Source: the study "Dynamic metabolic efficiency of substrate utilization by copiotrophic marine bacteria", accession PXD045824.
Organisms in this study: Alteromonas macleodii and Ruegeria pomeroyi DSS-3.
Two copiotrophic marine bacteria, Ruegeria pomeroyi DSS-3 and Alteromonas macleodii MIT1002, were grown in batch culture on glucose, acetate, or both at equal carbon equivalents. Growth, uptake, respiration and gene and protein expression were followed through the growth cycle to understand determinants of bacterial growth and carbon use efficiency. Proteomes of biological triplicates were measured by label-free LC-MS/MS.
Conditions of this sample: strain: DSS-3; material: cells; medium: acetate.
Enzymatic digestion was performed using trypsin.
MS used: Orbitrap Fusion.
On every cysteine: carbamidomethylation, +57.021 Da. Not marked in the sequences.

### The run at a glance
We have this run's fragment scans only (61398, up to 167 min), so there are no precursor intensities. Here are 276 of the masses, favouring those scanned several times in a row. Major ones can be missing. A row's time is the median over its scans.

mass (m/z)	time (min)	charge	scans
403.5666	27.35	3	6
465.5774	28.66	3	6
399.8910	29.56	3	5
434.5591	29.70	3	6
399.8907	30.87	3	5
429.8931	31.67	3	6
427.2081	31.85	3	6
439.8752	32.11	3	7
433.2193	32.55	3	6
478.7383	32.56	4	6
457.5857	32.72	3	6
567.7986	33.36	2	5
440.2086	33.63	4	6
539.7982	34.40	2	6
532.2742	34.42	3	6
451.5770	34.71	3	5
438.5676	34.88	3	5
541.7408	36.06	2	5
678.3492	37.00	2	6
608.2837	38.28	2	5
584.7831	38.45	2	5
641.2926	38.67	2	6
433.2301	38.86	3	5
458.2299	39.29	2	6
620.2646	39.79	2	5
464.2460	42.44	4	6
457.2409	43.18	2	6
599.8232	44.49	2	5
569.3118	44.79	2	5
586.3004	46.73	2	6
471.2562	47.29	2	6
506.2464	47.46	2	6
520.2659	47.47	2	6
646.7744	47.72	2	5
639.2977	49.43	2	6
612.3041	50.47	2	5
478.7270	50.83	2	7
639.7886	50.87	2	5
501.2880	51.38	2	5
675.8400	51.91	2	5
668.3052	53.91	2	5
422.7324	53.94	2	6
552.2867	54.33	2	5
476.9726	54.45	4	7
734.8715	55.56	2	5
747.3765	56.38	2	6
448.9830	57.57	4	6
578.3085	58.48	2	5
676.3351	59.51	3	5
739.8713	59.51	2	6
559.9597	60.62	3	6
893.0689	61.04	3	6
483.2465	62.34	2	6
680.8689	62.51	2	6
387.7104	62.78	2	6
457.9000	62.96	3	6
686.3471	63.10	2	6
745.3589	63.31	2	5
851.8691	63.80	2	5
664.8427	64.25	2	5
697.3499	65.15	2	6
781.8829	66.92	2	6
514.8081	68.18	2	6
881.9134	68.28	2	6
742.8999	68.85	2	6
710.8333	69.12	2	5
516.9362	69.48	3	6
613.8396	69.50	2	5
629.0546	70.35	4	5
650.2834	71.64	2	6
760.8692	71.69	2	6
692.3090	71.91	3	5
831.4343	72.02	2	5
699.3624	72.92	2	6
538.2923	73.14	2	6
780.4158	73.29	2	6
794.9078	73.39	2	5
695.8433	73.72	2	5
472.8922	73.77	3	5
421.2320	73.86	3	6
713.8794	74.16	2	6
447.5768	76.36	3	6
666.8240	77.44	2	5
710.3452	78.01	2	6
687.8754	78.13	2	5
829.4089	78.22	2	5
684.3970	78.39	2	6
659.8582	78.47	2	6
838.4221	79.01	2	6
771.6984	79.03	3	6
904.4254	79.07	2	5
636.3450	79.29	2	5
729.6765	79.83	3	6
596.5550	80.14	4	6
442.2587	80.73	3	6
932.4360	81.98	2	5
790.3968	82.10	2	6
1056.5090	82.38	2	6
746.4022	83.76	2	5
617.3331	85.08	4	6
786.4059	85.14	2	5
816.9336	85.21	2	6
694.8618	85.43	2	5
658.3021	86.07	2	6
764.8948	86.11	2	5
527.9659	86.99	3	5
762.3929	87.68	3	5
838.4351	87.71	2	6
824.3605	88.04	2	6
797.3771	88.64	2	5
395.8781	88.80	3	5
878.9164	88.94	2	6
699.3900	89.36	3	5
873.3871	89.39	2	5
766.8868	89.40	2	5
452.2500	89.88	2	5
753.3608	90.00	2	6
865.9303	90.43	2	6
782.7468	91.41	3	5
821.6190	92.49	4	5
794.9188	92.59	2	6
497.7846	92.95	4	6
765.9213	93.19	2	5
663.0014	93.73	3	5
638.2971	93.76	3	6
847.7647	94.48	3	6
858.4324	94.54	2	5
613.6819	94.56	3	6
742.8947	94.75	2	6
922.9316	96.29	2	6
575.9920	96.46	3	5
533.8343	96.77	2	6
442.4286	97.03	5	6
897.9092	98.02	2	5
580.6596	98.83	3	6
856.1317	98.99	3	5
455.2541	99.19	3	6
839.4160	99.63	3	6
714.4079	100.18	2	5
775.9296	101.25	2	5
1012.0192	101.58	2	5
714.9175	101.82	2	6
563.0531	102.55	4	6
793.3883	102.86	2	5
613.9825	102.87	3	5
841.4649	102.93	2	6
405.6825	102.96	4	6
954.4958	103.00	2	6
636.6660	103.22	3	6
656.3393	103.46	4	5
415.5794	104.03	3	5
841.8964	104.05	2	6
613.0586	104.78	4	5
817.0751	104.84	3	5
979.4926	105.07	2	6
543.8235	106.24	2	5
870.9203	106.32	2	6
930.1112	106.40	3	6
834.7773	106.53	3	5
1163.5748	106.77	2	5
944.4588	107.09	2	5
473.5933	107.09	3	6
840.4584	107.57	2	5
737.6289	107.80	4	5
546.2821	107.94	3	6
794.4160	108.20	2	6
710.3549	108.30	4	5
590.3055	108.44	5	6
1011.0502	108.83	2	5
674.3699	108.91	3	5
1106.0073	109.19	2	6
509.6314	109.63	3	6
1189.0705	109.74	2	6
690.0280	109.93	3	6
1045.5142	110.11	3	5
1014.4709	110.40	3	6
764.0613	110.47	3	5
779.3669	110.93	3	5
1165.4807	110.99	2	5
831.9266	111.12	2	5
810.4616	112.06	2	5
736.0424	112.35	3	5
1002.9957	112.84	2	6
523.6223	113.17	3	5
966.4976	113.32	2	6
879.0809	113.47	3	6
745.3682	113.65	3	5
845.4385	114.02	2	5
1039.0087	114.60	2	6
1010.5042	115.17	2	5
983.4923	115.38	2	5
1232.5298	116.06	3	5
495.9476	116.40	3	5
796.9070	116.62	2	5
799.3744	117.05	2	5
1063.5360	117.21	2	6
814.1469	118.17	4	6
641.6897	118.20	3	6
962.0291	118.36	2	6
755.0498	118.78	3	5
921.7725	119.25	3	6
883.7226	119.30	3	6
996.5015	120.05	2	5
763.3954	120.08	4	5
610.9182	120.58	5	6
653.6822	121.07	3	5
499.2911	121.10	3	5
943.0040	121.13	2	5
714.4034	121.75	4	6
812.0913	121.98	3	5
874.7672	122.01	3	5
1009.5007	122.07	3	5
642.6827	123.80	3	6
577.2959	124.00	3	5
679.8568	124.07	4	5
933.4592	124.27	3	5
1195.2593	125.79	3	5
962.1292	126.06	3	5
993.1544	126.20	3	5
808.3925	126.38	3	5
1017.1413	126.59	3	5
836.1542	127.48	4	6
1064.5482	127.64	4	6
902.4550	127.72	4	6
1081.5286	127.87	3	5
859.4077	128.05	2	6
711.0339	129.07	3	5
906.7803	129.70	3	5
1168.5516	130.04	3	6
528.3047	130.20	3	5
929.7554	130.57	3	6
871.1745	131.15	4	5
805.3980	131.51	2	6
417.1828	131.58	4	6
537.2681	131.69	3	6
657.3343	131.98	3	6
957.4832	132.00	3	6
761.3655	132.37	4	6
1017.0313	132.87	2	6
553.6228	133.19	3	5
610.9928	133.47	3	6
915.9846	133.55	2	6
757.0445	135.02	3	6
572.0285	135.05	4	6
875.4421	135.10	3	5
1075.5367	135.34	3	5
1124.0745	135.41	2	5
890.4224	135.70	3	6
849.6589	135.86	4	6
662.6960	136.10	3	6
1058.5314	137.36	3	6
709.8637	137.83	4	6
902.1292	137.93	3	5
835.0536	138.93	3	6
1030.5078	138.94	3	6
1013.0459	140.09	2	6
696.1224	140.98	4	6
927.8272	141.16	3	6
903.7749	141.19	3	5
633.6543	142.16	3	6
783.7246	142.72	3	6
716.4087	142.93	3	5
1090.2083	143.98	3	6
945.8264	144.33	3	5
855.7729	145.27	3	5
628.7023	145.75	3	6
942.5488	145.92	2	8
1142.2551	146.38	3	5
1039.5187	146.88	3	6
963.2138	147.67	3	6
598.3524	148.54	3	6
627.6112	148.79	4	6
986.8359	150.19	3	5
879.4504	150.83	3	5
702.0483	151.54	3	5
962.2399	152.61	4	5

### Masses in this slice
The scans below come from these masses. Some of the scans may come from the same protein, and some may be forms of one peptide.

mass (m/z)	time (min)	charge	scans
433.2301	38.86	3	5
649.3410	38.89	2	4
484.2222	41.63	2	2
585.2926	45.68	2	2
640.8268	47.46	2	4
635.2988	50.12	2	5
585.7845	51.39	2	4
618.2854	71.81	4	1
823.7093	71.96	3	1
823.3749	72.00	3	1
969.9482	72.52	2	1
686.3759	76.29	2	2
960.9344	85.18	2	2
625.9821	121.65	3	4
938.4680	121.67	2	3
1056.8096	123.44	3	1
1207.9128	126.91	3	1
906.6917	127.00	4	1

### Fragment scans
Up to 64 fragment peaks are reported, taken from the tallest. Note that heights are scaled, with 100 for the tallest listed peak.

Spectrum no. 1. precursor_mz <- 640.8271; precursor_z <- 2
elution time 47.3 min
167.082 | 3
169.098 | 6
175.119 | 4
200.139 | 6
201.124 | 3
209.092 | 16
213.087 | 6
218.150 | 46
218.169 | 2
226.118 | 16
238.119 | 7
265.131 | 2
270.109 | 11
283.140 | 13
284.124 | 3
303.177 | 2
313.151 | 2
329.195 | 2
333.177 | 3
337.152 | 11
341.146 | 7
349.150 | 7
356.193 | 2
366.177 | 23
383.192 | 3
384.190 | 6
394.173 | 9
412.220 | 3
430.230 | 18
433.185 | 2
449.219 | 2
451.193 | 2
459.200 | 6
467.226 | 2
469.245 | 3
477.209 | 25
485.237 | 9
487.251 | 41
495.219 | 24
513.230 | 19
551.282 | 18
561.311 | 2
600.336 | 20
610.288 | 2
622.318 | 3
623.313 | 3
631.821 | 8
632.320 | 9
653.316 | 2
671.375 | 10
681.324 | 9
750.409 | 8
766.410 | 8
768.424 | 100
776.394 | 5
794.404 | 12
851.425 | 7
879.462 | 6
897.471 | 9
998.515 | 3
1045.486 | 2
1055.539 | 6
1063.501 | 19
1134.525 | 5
Fragment ions: 218.150 [y2]; 333.177 [y3]; 430.230 [y4]; 487.251 [y5]; 600.336 [y6]; 671.375 [y7]; 768.424 [y8]; 897.471 [y9]; 998.515 [y10]; 1055.539 [y11]; 226.118 [b2]; 283.140 [b3]; 384.190 [b4]; 513.230 [b5]; 610.288 [b6]; 681.324 [b7]; 794.404 [b8]; 851.425 [b9]; 1063.501 [b11]; 200.139 [y2-H2O]; 201.124 [y2-NH3]; 412.220 [y4-H2O]; 469.245 [y5-H2O]; 750.409 [y8-H2O]; 879.462 [y9-H2O]; 209.092 [b2-NH3]; 265.131 [b3-H2O]; 366.177 [b4-H2O]; 495.219 [b5-H2O]; 776.394 [b8-H2O]; 1045.486 [b11-H2O]; 356.193 [a4]; 485.237 [a5]; 766.410 [a8]; 631.821 [parent-H2O(2+)]; 632.320 [parent-NH3(2+)]; 169.098 [internal-PA]; 213.087 [internal-PD]; 270.109 [internal-GPD]; 284.124 [internal-PDA]; 341.146 [internal-GPDA]; 383.192 [internal-LGPD]; 551.282 [internal-PALGPD]
Shortlist:
#1 KN[Ammonia-loss]GTEPALGPDAK (moderate)

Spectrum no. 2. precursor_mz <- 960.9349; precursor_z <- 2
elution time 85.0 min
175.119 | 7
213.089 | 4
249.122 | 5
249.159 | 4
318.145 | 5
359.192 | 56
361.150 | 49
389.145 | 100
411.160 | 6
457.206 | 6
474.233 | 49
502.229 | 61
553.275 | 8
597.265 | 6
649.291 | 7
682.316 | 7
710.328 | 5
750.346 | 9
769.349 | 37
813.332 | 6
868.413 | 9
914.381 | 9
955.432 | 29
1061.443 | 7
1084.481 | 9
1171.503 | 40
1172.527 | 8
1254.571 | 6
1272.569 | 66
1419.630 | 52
Fragment ions: 359.192 [y3]; 553.275 [y5]; 682.316 [y6]; 769.349 [y7]; 868.413 [y8]; 955.432 [y9]; 1084.481 [y10]; 1171.503 [y11]; 1272.569 [y12]; 1419.630 [y13]; 710.328 [y13(2+)]; 389.145 [b3]; 502.229 [b4]; 649.291 [b5]; 750.346 [b6]; 1254.571 [y12-H2O]; 361.150 [a3]; 474.233 [a4]; 213.089 [internal-PD]; 249.122 [internal-FT]; 411.160 [internal-SEGH]
Shortlist:
#1 [Gln->pyro-Glu]-QNYIFTSESVSEGHPDK (very strong)

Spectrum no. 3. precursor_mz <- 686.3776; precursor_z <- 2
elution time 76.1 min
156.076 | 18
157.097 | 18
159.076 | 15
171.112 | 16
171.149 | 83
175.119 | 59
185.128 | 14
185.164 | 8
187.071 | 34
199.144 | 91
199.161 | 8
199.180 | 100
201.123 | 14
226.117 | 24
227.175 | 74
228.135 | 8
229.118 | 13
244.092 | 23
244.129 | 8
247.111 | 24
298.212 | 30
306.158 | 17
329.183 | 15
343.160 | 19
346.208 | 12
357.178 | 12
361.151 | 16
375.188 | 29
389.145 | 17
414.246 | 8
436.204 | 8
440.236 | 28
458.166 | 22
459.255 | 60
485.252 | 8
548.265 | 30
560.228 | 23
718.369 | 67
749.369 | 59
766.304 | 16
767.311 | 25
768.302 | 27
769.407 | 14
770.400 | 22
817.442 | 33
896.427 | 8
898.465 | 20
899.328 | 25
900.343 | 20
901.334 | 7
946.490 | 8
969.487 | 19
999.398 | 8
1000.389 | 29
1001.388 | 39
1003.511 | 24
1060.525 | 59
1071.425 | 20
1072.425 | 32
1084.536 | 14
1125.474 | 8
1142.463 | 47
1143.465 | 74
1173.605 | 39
Fragment ions: 346.208 [y3]; 548.265 [y5]; 718.369 [y7]; 817.442 [y8]; 946.490 [y9]; 1003.511 [y10]; 1060.525 [y11]; 1173.605 [y12]; 199.144 [b2]; 201.123 [y2-NH3]; 329.183 [y3-NH3]; 171.149 [a2]; 228.135 [internal-IGG]; 244.092 [internal-GGE]; 343.160 [internal-GGEV]; 357.178 [internal-IGGE]
Shortlist:
#1 VVIGGEVGLSDQAK (very strong)

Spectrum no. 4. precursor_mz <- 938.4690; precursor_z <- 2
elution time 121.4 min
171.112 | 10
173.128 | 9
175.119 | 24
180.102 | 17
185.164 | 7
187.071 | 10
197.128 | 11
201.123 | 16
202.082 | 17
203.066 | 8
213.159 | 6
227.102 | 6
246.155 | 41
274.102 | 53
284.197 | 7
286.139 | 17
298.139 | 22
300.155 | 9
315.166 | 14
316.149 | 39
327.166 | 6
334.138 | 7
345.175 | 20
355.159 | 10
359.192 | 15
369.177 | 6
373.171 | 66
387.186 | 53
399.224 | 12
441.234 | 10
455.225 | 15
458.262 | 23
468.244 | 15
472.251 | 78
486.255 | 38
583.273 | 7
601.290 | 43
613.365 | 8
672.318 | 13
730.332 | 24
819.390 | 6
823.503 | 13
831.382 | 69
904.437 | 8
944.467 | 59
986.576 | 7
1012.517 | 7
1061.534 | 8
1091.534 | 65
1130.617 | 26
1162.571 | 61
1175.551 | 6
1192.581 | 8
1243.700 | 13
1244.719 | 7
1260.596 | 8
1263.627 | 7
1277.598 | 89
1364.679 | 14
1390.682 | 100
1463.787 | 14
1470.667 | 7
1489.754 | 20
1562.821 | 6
Fragment ions: 175.119 [y1]; 246.155 [y2]; 472.251 [y4]; 601.290 [y5]; 730.332 [y6]; 831.382 [y7]; 944.467 [y8]; 1091.534 [y9]; 1162.571 [y10]; 1277.598 [y11]; 1390.682 [y12]; 1489.754 [y13]; 201.123 [b2]; 316.149 [b3]; 387.186 [b4]; 486.255 [b5]; 455.225 [y4-NH3]; 298.139 [b3-H2O]; 369.177 [b4-H2O]; 468.244 [b5-H2O]; 173.128 [a2]; 359.192 [a4]; 458.262 [a5]; 171.112 [internal-AV]; 185.164 [internal-VL-CO]; 187.071 [internal-DA]; 203.066 [internal-SD]; 213.159 [internal-VL]; 227.102 [internal-EP]; 274.102 [internal-SDA]; 284.197 [internal-AVL]; 286.139 [internal-DAV]; 300.155 [internal-LDA]; 334.138 [internal-DAF]; 373.171 [internal-SDAV]; 399.224 [internal-DAVL]
Shortlist:
#1 ISDAVLDAFLTEEPEAR (very strong)
Looks chimeric with: SNIVGYIGSYPIPEVIR (2+, m/z 939.01): 202.082 [b2]; 315.166 [b3]; 613.365 [y5]; 823.503 [y7]; 1130.617 [y10]; 1243.700 [y11]; 1463.787 [y13]

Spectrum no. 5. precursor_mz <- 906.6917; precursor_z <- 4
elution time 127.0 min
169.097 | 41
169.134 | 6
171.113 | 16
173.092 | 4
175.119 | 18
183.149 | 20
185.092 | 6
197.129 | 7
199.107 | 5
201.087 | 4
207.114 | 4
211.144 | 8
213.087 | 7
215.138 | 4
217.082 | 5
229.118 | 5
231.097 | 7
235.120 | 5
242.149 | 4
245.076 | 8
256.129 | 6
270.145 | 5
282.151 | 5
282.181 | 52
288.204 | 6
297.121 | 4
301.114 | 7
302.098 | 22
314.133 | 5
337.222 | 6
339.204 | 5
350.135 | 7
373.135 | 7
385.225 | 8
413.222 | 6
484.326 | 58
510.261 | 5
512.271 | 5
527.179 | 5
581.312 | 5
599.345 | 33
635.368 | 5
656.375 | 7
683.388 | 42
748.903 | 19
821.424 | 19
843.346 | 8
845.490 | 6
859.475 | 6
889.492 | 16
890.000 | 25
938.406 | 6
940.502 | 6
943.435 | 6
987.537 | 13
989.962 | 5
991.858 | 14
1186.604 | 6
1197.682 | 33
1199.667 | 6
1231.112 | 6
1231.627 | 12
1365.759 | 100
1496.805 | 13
Fragment ions: 175.119 [y1]; 288.204 [y2]; 859.475 [y7]; 987.537 [y8]; 1197.682 [y10]; 599.345 [y10(2+)]; 1365.759 [y12]; 683.388 [y12(2+)]; 1496.805 [y13]; 748.903 [y13(2+)]; 889.492 [y16(2+)]; 245.076 [b2]; 302.098 [b3]; 373.135 [b4]; 843.346 [b9]; 527.179 [b6-H2O]; 217.082 [a2]; 169.097 [internal-PA]; 171.113 [internal-GI]; 173.092 [internal-AT]; 183.149 [internal-PI-CO]; 199.107 [internal-TP]; 211.144 [internal-PI]; 213.087 [internal-TE-H2O]; 231.097 [internal-TE]; 242.149 [internal-IQ]; 270.145 [internal-TPA]; 282.181 [internal-PAL]; 301.114 [internal-GDQ]; 339.204 [internal-PIQ]; 413.222 [internal-PALM]; 581.312 [internal-PALMPA]; 890.000 [y16(2+)+i]
Shortlist:
#1 DEGAGDQGIMFGYATTETPALMPAPIQYSHAILR isolated at M+2 (strong)

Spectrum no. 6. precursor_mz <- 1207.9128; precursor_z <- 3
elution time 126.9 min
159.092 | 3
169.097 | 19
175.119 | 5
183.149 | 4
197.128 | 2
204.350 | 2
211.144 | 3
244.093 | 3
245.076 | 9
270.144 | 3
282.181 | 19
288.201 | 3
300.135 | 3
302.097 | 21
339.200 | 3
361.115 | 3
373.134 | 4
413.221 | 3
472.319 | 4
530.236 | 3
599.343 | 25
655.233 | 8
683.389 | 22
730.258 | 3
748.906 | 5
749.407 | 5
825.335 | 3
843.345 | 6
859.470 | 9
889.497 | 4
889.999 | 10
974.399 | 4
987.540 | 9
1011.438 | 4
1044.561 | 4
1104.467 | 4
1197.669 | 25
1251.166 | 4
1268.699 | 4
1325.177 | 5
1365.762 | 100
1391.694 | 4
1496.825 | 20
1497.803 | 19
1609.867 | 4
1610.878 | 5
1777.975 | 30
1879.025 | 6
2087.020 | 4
Fragment ions: 175.119 [y1]; 288.201 [y2]; 472.319 [y4]; 859.470 [y7]; 987.540 [y8]; 1197.669 [y10]; 599.343 [y10(2+)]; 1268.699 [y11]; 1365.762 [y12]; 683.389 [y12(2+)]; 1496.825 [y13]; 748.906 [y13(2+)]; 1609.867 [y14]; 1777.975 [y16]; 889.497 [y16(2+)]; 1879.025 [y17]; 1251.166 [y23(2+)]; 245.076 [b2]; 302.097 [b3]; 373.134 [b4]; 730.258 [b8]; 843.345 [b9]; 974.399 [b10]; 655.233 [b7-H2O]; 825.335 [b9-H2O]; 169.097 [internal-PA]; 183.149 [internal-PI-CO]; 211.144 [internal-PI]; 244.093 [internal-DQ]; 270.144 [internal-TPA]; 282.181 [internal-PAL]; 300.135 [internal-MPA]; 339.200 [internal-PIQ]; 413.221 [internal-PALM]; 749.407 [y13(2+)+i]; 1610.878 [y14+i]
Shortlist:
#1 DEGAGDQGIMFGYATTETPALMPAPIQYSHAILR (very strong)

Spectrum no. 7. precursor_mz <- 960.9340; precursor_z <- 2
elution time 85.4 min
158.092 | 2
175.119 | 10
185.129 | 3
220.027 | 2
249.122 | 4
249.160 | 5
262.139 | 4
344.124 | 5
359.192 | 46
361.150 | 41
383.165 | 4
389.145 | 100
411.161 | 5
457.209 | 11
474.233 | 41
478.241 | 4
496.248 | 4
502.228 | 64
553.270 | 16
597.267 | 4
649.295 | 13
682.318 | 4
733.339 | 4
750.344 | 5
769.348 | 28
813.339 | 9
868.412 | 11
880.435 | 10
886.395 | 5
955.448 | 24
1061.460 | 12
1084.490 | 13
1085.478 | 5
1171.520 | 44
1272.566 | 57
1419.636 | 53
Same precursor as scan 2 and at about the same time. The peaks in common include scan 2's y6, y7, y8, y9, y10, y11, y12 and y13.
Fragment ions: 262.139 [y2]; 359.192 [y3]; 496.248 [y4]; 553.270 [y5]; 682.318 [y6]; 769.348 [y7]; 868.412 [y8]; 955.448 [y9]; 1084.490 [y10]; 1171.520 [y11]; 1272.566 [y12]; 1419.636 [y13]; 389.145 [b3]; 502.228 [b4]; 649.295 [b5]; 750.344 [b6]; 478.241 [y4-H2O]; 361.150 [a3]; 474.233 [a4]; 249.122 [internal-FT]; 411.161 [internal-SEGH]
Shortlist:
#1 [Gln->pyro-Glu]-QNYIFTSESVSEGHPDK (very strong)

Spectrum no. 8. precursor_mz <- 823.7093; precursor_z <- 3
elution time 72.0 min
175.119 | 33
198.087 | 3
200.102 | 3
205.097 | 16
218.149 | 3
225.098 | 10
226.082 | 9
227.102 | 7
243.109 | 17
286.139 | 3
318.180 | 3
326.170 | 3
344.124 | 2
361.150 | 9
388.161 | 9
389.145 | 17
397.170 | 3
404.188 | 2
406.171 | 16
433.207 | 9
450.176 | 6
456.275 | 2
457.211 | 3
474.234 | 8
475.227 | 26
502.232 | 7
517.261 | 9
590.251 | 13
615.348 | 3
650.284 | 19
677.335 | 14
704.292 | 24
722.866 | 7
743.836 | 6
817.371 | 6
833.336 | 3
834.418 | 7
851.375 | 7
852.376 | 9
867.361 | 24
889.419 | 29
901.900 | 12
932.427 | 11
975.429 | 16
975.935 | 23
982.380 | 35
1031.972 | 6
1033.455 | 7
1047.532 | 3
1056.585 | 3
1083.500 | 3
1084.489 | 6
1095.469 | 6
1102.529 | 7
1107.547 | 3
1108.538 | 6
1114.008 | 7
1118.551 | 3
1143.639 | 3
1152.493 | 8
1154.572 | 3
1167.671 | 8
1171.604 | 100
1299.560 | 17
Fragment ions: 175.119 [y1]; 450.176 [y3]; 677.335 [y5]; 889.419 [y7]; 1083.500 [y9]; 1299.560 [y11]; 650.284 [y11(2+)]; 851.375 [y15(2+)]; 901.900 [y16(2+)]; 975.429 [y17(2+)]; 1031.972 [y18(2+)]; 243.109 [b2]; 406.171 [b3]; 225.098 [b2-H2O]; 226.082 [b2-NH3]; 388.161 [b3-H2O]; 389.145 [b3-NH3]; 502.232 [b4-NH3]; 817.371 [parent-H2O(3+)]; 975.935 [y17(2+)+i]
Shortlist:
#1 QNYIFTSESVSEGHPDKVCDR isolated at M+1 (very strong)

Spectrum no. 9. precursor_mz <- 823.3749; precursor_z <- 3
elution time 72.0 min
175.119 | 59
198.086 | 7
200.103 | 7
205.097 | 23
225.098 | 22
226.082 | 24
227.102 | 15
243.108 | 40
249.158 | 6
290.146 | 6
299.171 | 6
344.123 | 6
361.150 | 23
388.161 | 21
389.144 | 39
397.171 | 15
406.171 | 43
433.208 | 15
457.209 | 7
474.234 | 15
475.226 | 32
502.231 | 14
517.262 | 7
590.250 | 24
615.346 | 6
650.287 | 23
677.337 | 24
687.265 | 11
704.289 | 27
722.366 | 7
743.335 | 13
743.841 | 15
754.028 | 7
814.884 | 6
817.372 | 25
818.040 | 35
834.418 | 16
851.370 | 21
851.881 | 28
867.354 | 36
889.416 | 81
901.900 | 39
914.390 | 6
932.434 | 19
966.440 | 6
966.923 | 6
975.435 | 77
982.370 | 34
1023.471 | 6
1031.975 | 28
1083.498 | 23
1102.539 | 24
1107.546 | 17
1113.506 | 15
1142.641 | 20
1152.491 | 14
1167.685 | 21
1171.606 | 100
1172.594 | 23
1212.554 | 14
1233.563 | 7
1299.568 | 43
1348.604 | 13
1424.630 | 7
Fragment ions: 175.119 [y1]; 290.146 [y2]; 677.337 [y5]; 889.416 [y7]; 1083.498 [y9]; 1299.568 [y11]; 650.287 [y11(2+)]; 743.335 [y13(2+)]; 851.370 [y15(2+)]; 901.900 [y16(2+)]; 975.435 [y17(2+)]; 1031.975 [y18(2+)]; 1113.506 [y19(2+)]; 243.108 [b2]; 406.171 [b3]; 966.440 [y17-H2O(2+)]; 966.923 [y17-NH3(2+)]; 1023.471 [y18-NH3(2+)]; 225.098 [b2-H2O]; 226.082 [b2-NH3]; 388.161 [b3-H2O]; 389.144 [b3-NH3]; 502.231 [b4-NH3]; 1424.630 [b13-H2O]; 817.372 [parent-H2O(3+)]; 743.841 [y13(2+)+i]
Shortlist:
#1 QNYIFTSESVSEGHPDKVCDR (very strong)
Looks chimeric with: QAVDMGLGGEDDAAVAK (2+, m/z 823.89): 200.103 [b2]; 299.171 [b3]; 932.434 [y10]; 1102.539 [y12]; 1348.604 [y14]

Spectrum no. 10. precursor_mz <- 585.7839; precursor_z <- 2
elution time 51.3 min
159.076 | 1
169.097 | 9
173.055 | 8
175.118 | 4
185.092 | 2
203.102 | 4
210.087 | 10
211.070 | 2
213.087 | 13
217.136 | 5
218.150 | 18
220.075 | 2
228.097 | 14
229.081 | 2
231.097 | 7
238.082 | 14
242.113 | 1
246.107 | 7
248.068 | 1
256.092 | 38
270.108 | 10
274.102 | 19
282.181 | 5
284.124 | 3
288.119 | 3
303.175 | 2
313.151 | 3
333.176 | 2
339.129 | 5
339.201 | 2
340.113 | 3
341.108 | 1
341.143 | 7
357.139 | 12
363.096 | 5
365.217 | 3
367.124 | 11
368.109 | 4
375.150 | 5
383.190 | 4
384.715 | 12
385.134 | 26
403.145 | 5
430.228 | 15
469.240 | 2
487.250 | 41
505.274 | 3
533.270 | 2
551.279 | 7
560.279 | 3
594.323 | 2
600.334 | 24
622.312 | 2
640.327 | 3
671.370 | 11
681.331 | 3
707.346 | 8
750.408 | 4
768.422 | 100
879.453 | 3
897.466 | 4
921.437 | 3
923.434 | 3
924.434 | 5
Fragment ions: 218.150 [y2]; 333.176 [y3]; 430.228 [y4]; 487.250 [y5]; 600.334 [y6]; 671.370 [y7]; 768.422 [y8]; 384.715 [y8(2+)]; 897.466 [y9]; 173.055 [b2]; 274.102 [b3]; 403.145 [b4]; 469.240 [y5-H2O]; 750.408 [y8-H2O]; 879.453 [y9-H2O]; 256.092 [b3-H2O]; 385.134 [b4-H2O]; 246.107 [a3]; 375.150 [a4]; 159.076 [internal-GT]; 169.097 [internal-PA]; 185.092 [internal-PD-CO]; 203.102 [internal-TE-CO]; 213.087 [internal-PD]; 231.097 [internal-TE]; 270.108 [internal-GPD]; 282.181 [internal-PAL]; 284.124 [internal-PDA]; 288.119 [internal-GTE]; 339.201 [internal-PALG]; 341.143 [internal-GPDA]; 383.190 [internal-LGPD]; 551.279 [internal-PALGPD]
Shortlist:
#1 N[Deamidated]GTEPALGPDAK (very strong)

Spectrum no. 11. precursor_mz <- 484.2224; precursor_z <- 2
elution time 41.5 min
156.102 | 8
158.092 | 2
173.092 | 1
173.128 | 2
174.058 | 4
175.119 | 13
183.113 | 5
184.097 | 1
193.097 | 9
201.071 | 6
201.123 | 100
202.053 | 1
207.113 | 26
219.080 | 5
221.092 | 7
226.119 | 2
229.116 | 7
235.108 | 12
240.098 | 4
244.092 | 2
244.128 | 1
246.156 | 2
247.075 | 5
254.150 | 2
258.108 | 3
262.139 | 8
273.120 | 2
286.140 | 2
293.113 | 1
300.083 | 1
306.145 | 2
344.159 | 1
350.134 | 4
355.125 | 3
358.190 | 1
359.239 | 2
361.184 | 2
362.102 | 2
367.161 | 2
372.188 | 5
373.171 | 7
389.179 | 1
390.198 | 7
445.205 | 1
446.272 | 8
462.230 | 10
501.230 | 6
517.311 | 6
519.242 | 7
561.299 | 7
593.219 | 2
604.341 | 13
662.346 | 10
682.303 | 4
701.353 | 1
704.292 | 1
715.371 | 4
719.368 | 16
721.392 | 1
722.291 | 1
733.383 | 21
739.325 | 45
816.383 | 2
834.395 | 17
Fragment ions: 262.139 [y2]; 390.198 [y3]; 519.242 [y4]; 682.303 [y5]; 739.325 [y6]; 229.116 [b2]; 286.140 [b3]; 244.128 [y2-H2O]; 372.188 [y3-H2O]; 373.171 [y3-NH3]; 501.230 [y4-H2O]; 834.395 [y7-H2O]; 201.123 [a2]; 193.097 [internal-GY-CO]; 221.092 [internal-GY]; 240.098 [internal-EQ-H2O]; 244.092 [internal-QD]; 258.108 [internal-EQ]; 293.113 [internal-YE]; 350.134 [internal-GYE]
Shortlist:
#1 DIGYEQDK (very strong)
Looks chimeric with: MDDSASIAR (2+, m/z 483.22): 175.119 [y1]; 246.156 [y2]; 247.075 [b2]; 359.239 [y3]; 362.102 [b3]; 446.272 [y4]; 517.311 [y5]; 604.341 [y6]; 719.368 [y7]

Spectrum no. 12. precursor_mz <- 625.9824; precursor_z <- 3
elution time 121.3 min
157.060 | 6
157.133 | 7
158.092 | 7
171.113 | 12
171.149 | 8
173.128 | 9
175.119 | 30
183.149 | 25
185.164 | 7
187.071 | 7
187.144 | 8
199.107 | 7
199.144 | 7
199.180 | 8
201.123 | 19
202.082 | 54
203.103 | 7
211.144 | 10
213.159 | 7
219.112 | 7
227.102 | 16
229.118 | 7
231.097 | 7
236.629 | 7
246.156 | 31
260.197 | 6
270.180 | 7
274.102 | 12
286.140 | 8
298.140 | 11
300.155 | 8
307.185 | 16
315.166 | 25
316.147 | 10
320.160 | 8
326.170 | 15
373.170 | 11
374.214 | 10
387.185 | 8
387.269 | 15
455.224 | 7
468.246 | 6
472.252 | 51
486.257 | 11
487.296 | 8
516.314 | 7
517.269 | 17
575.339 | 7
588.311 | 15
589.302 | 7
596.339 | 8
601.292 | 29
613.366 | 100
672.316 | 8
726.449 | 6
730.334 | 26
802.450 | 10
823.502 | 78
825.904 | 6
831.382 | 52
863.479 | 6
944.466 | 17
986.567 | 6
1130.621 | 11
The same neutral mass as scan 4, in a different charge state and at about the same time. The peaks in common include scan 4's b5, y1, y2, y4, y5, y6, y7 and y8.
Fragment ions: 175.119 [y1]; 246.156 [y2]; 472.252 [y4]; 236.629 [y4(2+)]; 601.292 [y5]; 730.334 [y6]; 831.382 [y7]; 944.466 [y8]; 201.123 [b2]; 316.147 [b3]; 387.185 [b4]; 486.257 [b5]; 158.092 [y1-NH3]; 455.224 [y4-NH3]; 298.140 [b3-H2O]; 468.246 [b5-H2O]; 173.128 [a2]; 274.102 [internal-SDA]; 286.140 [internal-DAV]; 300.155 [internal-LDA]; 373.170 [internal-SDAV]
Shortlist:
#1 ISDAVLDAFLTEEPEAR (very strong)
Looks chimeric with: SNIVGYIGSYPIPEVIR (3+, m/z 626.34): 202.082 [b2]; 315.166 [b3]; 387.269 [y3]; 516.314 [y4]; 613.366 [y5]; 726.449 [y6]; 823.502 [y7]; 986.567 [y8]; 1130.621 [y10]

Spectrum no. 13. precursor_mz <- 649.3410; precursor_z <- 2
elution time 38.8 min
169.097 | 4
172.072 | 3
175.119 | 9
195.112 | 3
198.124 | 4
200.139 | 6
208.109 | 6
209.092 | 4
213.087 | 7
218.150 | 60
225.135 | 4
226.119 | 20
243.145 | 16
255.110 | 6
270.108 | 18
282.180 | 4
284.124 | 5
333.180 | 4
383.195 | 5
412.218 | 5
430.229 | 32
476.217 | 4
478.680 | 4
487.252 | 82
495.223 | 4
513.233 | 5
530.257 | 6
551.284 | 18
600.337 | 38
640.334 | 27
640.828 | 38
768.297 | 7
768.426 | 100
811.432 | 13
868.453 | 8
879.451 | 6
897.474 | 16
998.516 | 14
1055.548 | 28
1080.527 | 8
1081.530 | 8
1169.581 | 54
Relative to scan 10, this peptide measures about 127.11 Da heavier. Shared peaks include scan 10's y2, y3, y4, y5, y6, y8 and y9. Shifted by that mass: that scan's b4 to 530.257 (b5 here).
Fragment ions: 218.150 [y2]; 333.180 [y3]; 430.229 [y4]; 487.252 [y5]; 600.337 [y6]; 768.426 [y8]; 897.474 [y9]; 998.516 [y10]; 1055.548 [y11]; 1169.581 [y12]; 243.145 [b2]; 530.257 [b5]; 811.432 [b8]; 868.453 [b9]; 1080.527 [b11]; 200.139 [y2-H2O]; 412.218 [y4-H2O]; 879.451 [y9-H2O]; 225.135 [b2-H2O]; 226.119 [b2-NH3]; 513.233 [b5-NH3]; 640.334 [parent-H2O(2+)]; 640.828 [parent-NH3(2+)]; 169.097 [internal-PA]; 172.072 [internal-NG]; 213.087 [internal-PD]; 270.108 [internal-GPD]; 282.180 [internal-PAL]; 284.124 [internal-PDA]; 383.195 [internal-LGPD]; 551.284 [internal-PALGPD]; 1081.530 [b11+i]
Shortlist:
#1 KNGTEPALGPDAK (very strong)

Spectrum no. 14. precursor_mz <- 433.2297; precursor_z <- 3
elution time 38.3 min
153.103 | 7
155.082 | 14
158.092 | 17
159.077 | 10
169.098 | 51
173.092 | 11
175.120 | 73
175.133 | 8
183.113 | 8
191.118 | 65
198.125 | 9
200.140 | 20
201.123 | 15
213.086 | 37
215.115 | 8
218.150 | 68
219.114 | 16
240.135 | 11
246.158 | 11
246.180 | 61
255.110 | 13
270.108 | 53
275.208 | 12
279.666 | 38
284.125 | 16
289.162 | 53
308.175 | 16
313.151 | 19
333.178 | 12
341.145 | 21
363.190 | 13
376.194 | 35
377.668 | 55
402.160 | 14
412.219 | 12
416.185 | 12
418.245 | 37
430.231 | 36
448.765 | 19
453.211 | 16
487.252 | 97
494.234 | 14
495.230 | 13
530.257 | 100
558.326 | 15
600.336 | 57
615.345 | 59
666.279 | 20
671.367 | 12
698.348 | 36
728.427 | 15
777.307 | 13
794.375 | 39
Same neutral mass as scan 13, in a different charge state and at about the same time. Recurring here: that scan's b5, y2, y3, y4, y5 and y6.
Fragment ions: 218.150 [y2]; 333.178 [y3]; 430.231 [y4]; 487.252 [y5]; 600.336 [y6]; 671.367 [y7]; 530.257 [b5]; 698.348 [b7]; 200.140 [y2-H2O]; 201.123 [y2-NH3]; 412.219 [y4-H2O]; 270.108 [internal-GPD]; 284.125 [internal-PDA]; 341.145 [internal-GPDA]; 402.160 [internal-NGTE]
Shortlist:
#1 KNGTEPALGPDAK (very strong)

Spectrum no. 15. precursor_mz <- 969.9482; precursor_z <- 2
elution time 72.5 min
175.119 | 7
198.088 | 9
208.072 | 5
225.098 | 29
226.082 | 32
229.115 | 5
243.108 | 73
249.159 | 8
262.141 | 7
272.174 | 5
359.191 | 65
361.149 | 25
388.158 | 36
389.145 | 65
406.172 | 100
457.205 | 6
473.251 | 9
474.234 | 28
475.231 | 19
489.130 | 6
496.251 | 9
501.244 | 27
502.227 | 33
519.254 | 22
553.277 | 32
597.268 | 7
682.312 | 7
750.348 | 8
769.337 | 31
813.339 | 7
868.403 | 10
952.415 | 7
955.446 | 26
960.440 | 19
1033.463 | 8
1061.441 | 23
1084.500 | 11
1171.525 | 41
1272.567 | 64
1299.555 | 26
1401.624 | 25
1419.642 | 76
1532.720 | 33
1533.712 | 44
Fragment ions: 262.141 [y2]; 359.191 [y3]; 496.251 [y4]; 553.277 [y5]; 682.312 [y6]; 769.337 [y7]; 868.403 [y8]; 955.446 [y9]; 1084.500 [y10]; 1171.525 [y11]; 1272.567 [y12]; 1419.642 [y13]; 1532.720 [y14]; 243.108 [b2]; 406.172 [b3]; 519.254 [b4]; 1401.624 [y13-H2O]; 225.098 [b2-H2O]; 226.082 [b2-NH3]; 388.158 [b3-H2O]; 389.145 [b3-NH3]; 501.244 [b4-H2O]; 502.227 [b4-NH3]; 750.348 [b6-NH3]; 960.440 [parent-H2O(2+)]; 1533.712 [y14+i]
Shortlist:
#1 QNYIFTSESVSEGHPDK isolated at M+1 (very strong)

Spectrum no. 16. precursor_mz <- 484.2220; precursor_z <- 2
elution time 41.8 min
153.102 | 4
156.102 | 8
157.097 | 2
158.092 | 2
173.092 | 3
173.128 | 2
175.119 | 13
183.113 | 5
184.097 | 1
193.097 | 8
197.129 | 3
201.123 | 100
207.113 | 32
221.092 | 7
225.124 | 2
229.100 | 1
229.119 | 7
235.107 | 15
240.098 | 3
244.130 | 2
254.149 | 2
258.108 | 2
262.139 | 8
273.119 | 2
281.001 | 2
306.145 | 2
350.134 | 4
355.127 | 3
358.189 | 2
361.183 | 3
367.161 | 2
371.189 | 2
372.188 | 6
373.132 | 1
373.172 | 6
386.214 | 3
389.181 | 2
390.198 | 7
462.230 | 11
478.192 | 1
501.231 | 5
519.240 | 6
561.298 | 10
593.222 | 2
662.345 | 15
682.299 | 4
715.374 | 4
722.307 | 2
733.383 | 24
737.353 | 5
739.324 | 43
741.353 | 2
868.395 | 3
The same precursor as scan 11 and at about the same time. The peaks in common include scan 11's b2, y2, y3, y4, y5 and y6.
Fragment ions: 262.139 [y2]; 390.198 [y3]; 519.240 [y4]; 682.299 [y5]; 739.324 [y6]; 229.119 [b2]; 244.130 [y2-H2O]; 372.188 [y3-H2O]; 373.172 [y3-NH3]; 501.231 [y4-H2O]; 201.123 [a2]; 193.097 [internal-GY-CO]; 221.092 [internal-GY]; 240.098 [internal-EQ-H2O]; 258.108 [internal-EQ]; 350.134 [internal-GYE]; 355.127 [internal-EQD-H2O]; 373.132 [internal-EQD]; 478.192 [internal-GYEQ]
Shortlist:
#1 DIGYEQDK (very strong)

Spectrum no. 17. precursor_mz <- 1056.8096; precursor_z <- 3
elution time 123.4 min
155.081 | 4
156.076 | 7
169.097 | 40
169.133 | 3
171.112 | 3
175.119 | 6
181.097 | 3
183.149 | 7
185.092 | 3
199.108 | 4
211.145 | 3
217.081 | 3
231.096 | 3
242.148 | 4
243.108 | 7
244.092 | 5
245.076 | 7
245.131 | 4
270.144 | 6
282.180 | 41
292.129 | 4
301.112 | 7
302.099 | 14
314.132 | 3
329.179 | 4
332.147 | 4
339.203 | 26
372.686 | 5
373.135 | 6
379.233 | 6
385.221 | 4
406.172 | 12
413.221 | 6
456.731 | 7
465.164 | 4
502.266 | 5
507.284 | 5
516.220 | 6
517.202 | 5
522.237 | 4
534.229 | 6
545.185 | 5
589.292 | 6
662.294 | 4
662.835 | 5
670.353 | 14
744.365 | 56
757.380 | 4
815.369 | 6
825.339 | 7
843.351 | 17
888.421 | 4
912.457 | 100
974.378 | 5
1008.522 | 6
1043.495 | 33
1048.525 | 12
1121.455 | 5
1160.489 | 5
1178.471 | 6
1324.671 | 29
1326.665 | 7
Against scan 6, the neutral mass is about 453.31 Da lighter. Recurring here: scan 6's b2, b3, b4, b9 and b10. Moved by the same mass, divided by the ion's charge: scan 6's y8 to 534.229 (y4 here), y10 to 744.365 (y6 here), y10(2+) to 372.686 (y6(2+) here), y12 to 912.457 (y8 here), y12(2+) to 456.731 (y8(2+) here).
Fragment ions: 156.076 [y1]; 243.108 [y2]; 406.172 [y3]; 534.229 [y4]; 744.365 [y6]; 372.686 [y6(2+)]; 912.457 [y8]; 456.731 [y8(2+)]; 1043.495 [y9]; 1324.671 [y12]; 662.835 [y12(2+)]; 245.076 [b2]; 302.099 [b3]; 373.135 [b4]; 545.185 [b6]; 843.351 [b9]; 974.378 [b10]; 1121.455 [b11]; 1178.471 [b12]; 516.220 [y4-H2O]; 517.202 [y4-NH3]; 825.339 [b9-H2O]; 217.081 [a2]; 169.097 [internal-PA]; 171.112 [internal-GI]; 181.097 [internal-TP-H2O]; 183.149 [internal-PI-CO]; 199.108 [internal-TP]; 211.145 [internal-PI]; 231.096 [internal-TE]; 242.148 [internal-IQ]; 244.092 [internal-DQ]; 245.131 [internal-IM]; 270.144 [internal-TPA]; 282.180 [internal-PAL]; 292.129 [internal-QY]; 301.112 [internal-GDQ]; 339.203 [internal-PIQ]; 379.233 [internal-PAPI]; 413.221 [internal-PALM]; 502.266 [internal-PIQY]; 589.292 [internal-PIQYS]; 670.353 [internal-PAPIQY]
Shortlist:
#1 DEGAGDQGIMFGYATTETPALMPAPIQYSH (very strong)

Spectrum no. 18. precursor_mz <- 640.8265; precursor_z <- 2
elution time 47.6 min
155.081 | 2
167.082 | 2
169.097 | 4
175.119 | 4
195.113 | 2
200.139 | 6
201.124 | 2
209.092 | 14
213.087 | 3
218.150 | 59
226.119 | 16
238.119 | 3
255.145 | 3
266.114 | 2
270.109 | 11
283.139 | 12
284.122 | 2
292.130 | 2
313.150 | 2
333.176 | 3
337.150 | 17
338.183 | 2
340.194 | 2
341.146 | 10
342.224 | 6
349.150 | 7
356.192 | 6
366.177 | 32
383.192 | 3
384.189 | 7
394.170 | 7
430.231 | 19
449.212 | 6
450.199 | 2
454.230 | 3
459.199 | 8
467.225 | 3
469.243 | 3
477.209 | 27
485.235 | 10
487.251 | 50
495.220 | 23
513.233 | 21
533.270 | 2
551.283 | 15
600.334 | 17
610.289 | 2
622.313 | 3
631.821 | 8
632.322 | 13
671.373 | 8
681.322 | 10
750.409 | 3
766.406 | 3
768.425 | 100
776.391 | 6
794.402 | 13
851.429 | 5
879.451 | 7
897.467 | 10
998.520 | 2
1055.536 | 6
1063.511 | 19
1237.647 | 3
Compared with scan 14, the neutral mass is about 17.03 Da lighter. The peaks in common include scan 14's y2, y3, y4, y5, y6 and y7. Shifted by that mass: that scan's b5 to 513.233, b7 to 681.322.
Fragment ions: 218.150 [y2]; 333.176 [y3]; 430.231 [y4]; 487.251 [y5]; 600.334 [y6]; 671.373 [y7]; 768.425 [y8]; 897.467 [y9]; 998.520 [y10]; 1055.536 [y11]; 226.119 [b2]; 283.139 [b3]; 384.189 [b4]; 513.233 [b5]; 610.289 [b6]; 681.322 [b7]; 794.402 [b8]; 851.429 [b9]; 1063.511 [b11]; 200.139 [y2-H2O]; 201.124 [y2-NH3]; 469.243 [y5-H2O]; 750.409 [y8-H2O]; 879.451 [y9-H2O]; 209.092 [b2-NH3]; 266.114 [b3-NH3]; 366.177 [b4-H2O]; 495.220 [b5-H2O]; 776.391 [b8-H2O]; 255.145 [a3]; 356.192 [a4]; 485.235 [a5]; 766.406 [a8]; 631.821 [parent-H2O(2+)]; 632.322 [parent-NH3(2+)]; 155.081 [internal-GP]; 169.097 [internal-PA]; 213.087 [internal-PD]; 270.109 [internal-GPD]; 284.122 [internal-PDA]; 341.146 [internal-GPDA]; 383.192 [internal-LGPD]; 551.283 [internal-PALGPD]
Shortlist:
#1 KN[Ammonia-loss]GTEPALGPDAK (moderate)

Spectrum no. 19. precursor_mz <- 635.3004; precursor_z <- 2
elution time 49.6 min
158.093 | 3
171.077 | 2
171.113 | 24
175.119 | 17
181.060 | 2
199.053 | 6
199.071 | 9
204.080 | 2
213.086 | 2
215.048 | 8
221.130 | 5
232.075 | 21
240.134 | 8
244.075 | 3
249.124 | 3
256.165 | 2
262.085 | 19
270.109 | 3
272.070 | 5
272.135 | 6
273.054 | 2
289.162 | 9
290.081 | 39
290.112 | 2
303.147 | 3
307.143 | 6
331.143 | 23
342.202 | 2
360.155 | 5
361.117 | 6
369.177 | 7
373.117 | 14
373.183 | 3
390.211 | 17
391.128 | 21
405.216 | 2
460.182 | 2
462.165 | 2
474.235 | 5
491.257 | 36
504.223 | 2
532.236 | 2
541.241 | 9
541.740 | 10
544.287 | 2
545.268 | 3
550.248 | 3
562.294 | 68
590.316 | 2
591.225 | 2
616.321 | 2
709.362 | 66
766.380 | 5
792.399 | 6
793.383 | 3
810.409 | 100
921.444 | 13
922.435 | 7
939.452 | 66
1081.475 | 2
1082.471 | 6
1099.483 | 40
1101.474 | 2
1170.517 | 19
Fragment ions: 175.119 [y1]; 289.162 [y2]; 390.211 [y3]; 491.257 [y4]; 562.294 [y5]; 709.362 [y6]; 810.409 [y7]; 939.452 [y8]; 1099.483 [y9]; 550.248 [y9(2+)]; 1170.517 [y10]; 171.113 [b2]; 331.143 [b3]; 460.182 [b4]; 158.093 [y1-NH3]; 272.135 [y2-NH3]; 373.183 [y3-NH3]; 474.235 [y4-NH3]; 544.287 [y5-H2O]; 545.268 [y5-NH3]; 792.399 [y7-H2O]; 793.383 [y7-NH3]; 921.444 [y8-H2O]; 1081.475 [y9-H2O]; 541.241 [y9-H2O(2+)]; 303.147 [a3]; 204.080 [internal-AC-CO]; 221.130 [internal-TF-CO]; 232.075 [internal-AC]; 249.124 [internal-TF]; 262.085 [internal-CE-CO]; 272.070 [internal-CE-H2O]; 290.081 [internal-CE]; 361.117 [internal-ACE]; 373.117 [internal-CET-H2O]; 391.128 [internal-CET]; 462.165 [internal-ACET]; 541.740 [y9-H2O(2+)+i]
Shortlist:
#1 VACETFATTNR (very strong)

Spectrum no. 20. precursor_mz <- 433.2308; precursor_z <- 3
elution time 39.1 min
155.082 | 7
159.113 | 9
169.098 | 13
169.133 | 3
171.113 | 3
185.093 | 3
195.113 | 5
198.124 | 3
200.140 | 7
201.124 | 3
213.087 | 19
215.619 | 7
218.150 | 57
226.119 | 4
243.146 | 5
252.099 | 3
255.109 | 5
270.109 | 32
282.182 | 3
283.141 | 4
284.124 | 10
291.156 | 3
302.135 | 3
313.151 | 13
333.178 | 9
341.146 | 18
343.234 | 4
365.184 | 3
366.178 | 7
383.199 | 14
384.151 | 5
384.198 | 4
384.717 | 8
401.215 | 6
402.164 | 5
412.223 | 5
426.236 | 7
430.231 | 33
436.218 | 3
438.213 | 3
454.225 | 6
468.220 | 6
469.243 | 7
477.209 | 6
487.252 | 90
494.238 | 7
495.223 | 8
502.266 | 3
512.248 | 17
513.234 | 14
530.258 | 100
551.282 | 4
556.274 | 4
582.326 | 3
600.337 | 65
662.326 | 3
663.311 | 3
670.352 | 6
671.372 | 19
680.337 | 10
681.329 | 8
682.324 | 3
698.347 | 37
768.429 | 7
Same neutral mass as scan 13, in a different charge state and at about the same time. Recurring here: that scan's b2, b5, y2, y3, y4, y5, y6 and y8.
Fragment ions: 218.150 [y2]; 333.178 [y3]; 430.231 [y4]; 215.619 [y4(2+)]; 487.252 [y5]; 600.337 [y6]; 671.372 [y7]; 768.429 [y8]; 384.717 [y8(2+)]; 243.146 [b2]; 401.215 [b4]; 530.258 [b5]; 698.347 [b7]; 200.140 [y2-H2O]; 201.124 [y2-NH3]; 412.223 [y4-H2O]; 469.243 [y5-H2O]; 582.326 [y6-H2O]; 226.119 [b2-NH3]; 283.141 [b3-NH3]; 512.248 [b5-H2O]; 513.234 [b5-NH3]; 680.337 [b7-H2O]; 502.266 [a5]; 670.352 [a7]; 155.082 [internal-GP]; 169.098 [internal-PA]; 171.113 [internal-LG]; 185.093 [internal-PD-CO]; 213.087 [internal-PD]; 270.109 [internal-GPD]; 282.182 [internal-PAL]; 284.124 [internal-PDA]; 341.146 [internal-GPDA]; 402.164 [internal-NGTE]; 551.282 [internal-PALGPD]
Shortlist:
#1 KNGTEPALGPDAK (very strong)

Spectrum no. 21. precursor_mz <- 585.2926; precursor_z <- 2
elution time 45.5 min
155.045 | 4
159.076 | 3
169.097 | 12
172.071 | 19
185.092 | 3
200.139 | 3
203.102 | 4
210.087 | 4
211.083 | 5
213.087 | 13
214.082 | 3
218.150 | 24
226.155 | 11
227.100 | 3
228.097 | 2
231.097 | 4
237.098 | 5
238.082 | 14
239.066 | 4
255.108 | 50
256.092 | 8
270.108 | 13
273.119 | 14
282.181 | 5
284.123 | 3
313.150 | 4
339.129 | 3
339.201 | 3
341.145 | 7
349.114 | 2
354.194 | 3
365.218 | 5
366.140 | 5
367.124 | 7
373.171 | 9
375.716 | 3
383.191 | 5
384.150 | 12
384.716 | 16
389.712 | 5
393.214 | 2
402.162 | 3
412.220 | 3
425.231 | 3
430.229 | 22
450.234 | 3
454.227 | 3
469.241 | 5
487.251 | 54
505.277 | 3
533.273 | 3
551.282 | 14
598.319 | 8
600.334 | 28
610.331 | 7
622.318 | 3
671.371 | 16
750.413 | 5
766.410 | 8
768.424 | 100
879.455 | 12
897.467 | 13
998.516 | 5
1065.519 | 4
Relative to scan 10, the neutral mass is about 0.98 Da lighter. Shared peaks include that scan's y2, y4, y5, y6, y7, y8, y8(2+) and y9. Shifted by that mass: scan 10's b2 to 172.071, b3 to 273.119, b4 to 402.162.
Fragment ions: 218.150 [y2]; 430.229 [y4]; 487.251 [y5]; 600.334 [y6]; 671.371 [y7]; 768.424 [y8]; 384.716 [y8(2+)]; 897.467 [y9]; 998.516 [y10]; 172.071 [b2]; 273.119 [b3]; 402.162 [b4]; 200.139 [y2-H2O]; 412.220 [y4-H2O]; 469.241 [y5-H2O]; 750.413 [y8-H2O]; 879.455 [y9-H2O]; 155.045 [b2-NH3]; 255.108 [b3-H2O]; 256.092 [b3-NH3]; 384.150 [b4-H2O]; 159.076 [internal-GT]; 169.097 [internal-PA]; 185.092 [internal-PD-CO]; 203.102 [internal-TE-CO]; 213.087 [internal-PD]; 231.097 [internal-TE]; 270.108 [internal-GPD]; 282.181 [internal-PAL]; 284.123 [internal-PDA]; 339.201 [internal-PALG]; 341.145 [internal-GPDA]; 383.191 [internal-LGPD]; 551.282 [internal-PALGPD]
Shortlist:
#1 NGTEPALGPDAK (very strong)

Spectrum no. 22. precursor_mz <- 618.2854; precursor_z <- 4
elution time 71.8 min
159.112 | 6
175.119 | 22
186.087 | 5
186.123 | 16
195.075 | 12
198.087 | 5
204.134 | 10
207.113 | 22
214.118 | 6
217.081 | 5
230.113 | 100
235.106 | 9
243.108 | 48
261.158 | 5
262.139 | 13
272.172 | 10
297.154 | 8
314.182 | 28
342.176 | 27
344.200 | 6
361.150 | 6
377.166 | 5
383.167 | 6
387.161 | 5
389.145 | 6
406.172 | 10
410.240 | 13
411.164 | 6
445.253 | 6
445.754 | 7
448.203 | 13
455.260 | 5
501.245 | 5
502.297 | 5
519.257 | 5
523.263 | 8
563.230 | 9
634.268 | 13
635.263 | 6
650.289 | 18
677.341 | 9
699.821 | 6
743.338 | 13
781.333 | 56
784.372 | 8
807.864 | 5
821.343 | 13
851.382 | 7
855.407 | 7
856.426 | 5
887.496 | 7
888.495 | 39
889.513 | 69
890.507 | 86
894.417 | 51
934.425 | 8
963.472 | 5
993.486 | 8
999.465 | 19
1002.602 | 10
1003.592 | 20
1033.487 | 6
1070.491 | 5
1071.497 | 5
Fragment ions: 175.119 [y1]; 677.341 [y5]; 650.289 [y11(2+)]; 699.821 [y12(2+)]; 743.338 [y13(2+)]; 807.864 [y14(2+)]; 851.382 [y15(2+)]; 243.108 [b2]; 406.172 [b3]; 519.257 [b4]; 1070.491 [b9]; 217.081 [y3-NH3(2+)]; 389.145 [b3-NH3]; 501.245 [b4-H2O]; 1071.497 [b9+i]
Shortlist:
#1 QNYIFTSESVSEGHPDKVCDR isolated at M+2 (very strong)

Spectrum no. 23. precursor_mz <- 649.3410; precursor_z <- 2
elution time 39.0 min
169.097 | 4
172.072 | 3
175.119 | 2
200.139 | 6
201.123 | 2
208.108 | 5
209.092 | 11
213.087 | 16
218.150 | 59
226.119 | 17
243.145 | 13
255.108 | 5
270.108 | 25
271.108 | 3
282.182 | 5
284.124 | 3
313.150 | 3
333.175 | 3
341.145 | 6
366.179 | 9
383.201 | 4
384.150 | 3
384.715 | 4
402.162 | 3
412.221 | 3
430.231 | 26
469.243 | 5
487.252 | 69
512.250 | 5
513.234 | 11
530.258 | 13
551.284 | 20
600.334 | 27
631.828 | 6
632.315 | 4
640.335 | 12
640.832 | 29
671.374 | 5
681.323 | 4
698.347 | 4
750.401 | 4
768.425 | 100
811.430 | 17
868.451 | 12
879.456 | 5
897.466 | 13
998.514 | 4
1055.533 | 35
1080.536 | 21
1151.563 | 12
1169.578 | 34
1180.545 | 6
Same precursor as scan 13 and at about the same time. The peaks in common include scan 13's y4, y5, y6, y8, y9, y10, y11 and y12.
Fragment ions: 218.150 [y2]; 333.175 [y3]; 430.231 [y4]; 487.252 [y5]; 600.334 [y6]; 671.374 [y7]; 768.425 [y8]; 384.715 [y8(2+)]; 897.466 [y9]; 998.514 [y10]; 1055.533 [y11]; 1169.578 [y12]; 243.145 [b2]; 530.258 [b5]; 698.347 [b7]; 811.430 [b8]; 868.451 [b9]; 1080.536 [b11]; 1151.563 [b12]; 200.139 [y2-H2O]; 201.123 [y2-NH3]; 412.221 [y4-H2O]; 469.243 [y5-H2O]; 879.456 [y9-H2O]; 226.119 [b2-NH3]; 383.201 [b4-H2O]; 512.250 [b5-H2O]; 513.234 [b5-NH3]; 681.323 [b7-NH3]; 640.335 [parent-H2O(2+)]; 640.832 [parent-NH3(2+)]; 169.097 [internal-PA]; 172.072 [internal-NG]; 213.087 [internal-PD]; 270.108 [internal-GPD]; 282.182 [internal-PAL]; 284.124 [internal-PDA]; 341.145 [internal-GPDA]; 402.162 [internal-NGTE]; 551.284 [internal-PALGPD]
Shortlist:
#1 KNGTEPALGPDAK (very strong)

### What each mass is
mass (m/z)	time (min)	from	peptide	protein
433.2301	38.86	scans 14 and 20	KNGTEPALGPDAK	metK
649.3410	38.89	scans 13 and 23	KNGTEPALGPDAK	metK
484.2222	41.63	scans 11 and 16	DIGYEQDK	metK
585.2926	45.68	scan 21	NGTEPALGPDAK	metK
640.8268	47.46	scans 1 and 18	KN[Ammonia-loss]GTEPALGPDAK (uncertain)	metK, if the peptide is right
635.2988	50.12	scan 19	VACETFATTNR	metK
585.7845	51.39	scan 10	N[Deamidated]GTEPALGPDAK	metK
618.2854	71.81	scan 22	QNYIFTSESVSEGHPDKVCDR isolated at M+2	metK
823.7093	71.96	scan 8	QNYIFTSESVSEGHPDKVCDR isolated at M+1	metK
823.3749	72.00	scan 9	QNYIFTSESVSEGHPDKVCDR	metK
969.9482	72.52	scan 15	QNYIFTSESVSEGHPDK isolated at M+1	metK
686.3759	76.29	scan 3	VVIGGEVGLSDQAK	metK
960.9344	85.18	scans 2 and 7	[Gln->pyro-Glu]-QNYIFTSESVSEGHPDK	metK
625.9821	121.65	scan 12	ISDAVLDAFLTEEPEAR	metK
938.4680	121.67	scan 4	ISDAVLDAFLTEEPEAR	metK
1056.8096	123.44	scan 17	DEGAGDQGIMFGYATTETPALMPAPIQYSH	metK
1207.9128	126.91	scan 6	DEGAGDQGIMFGYATTETPALMPAPIQYSHAILR	metK
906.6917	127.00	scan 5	DEGAGDQGIMFGYATTETPALMPAPIQYSHAILR isolated at M+2	metK

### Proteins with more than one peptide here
- Scans 2, 3, 4, 5, 6, 7, 8, 9, 10, 11, 12, 13, 14, 15, 16, 17, 19, 20, 21, 22 and 23: 10 peptides of S-adenosylmethionine synthase (metK, Q5LLL2). These scans cover residues 4-66, 84-91, 121-154 and 161-173 of its 393 residues. Scans 1 and 18 may belong here too.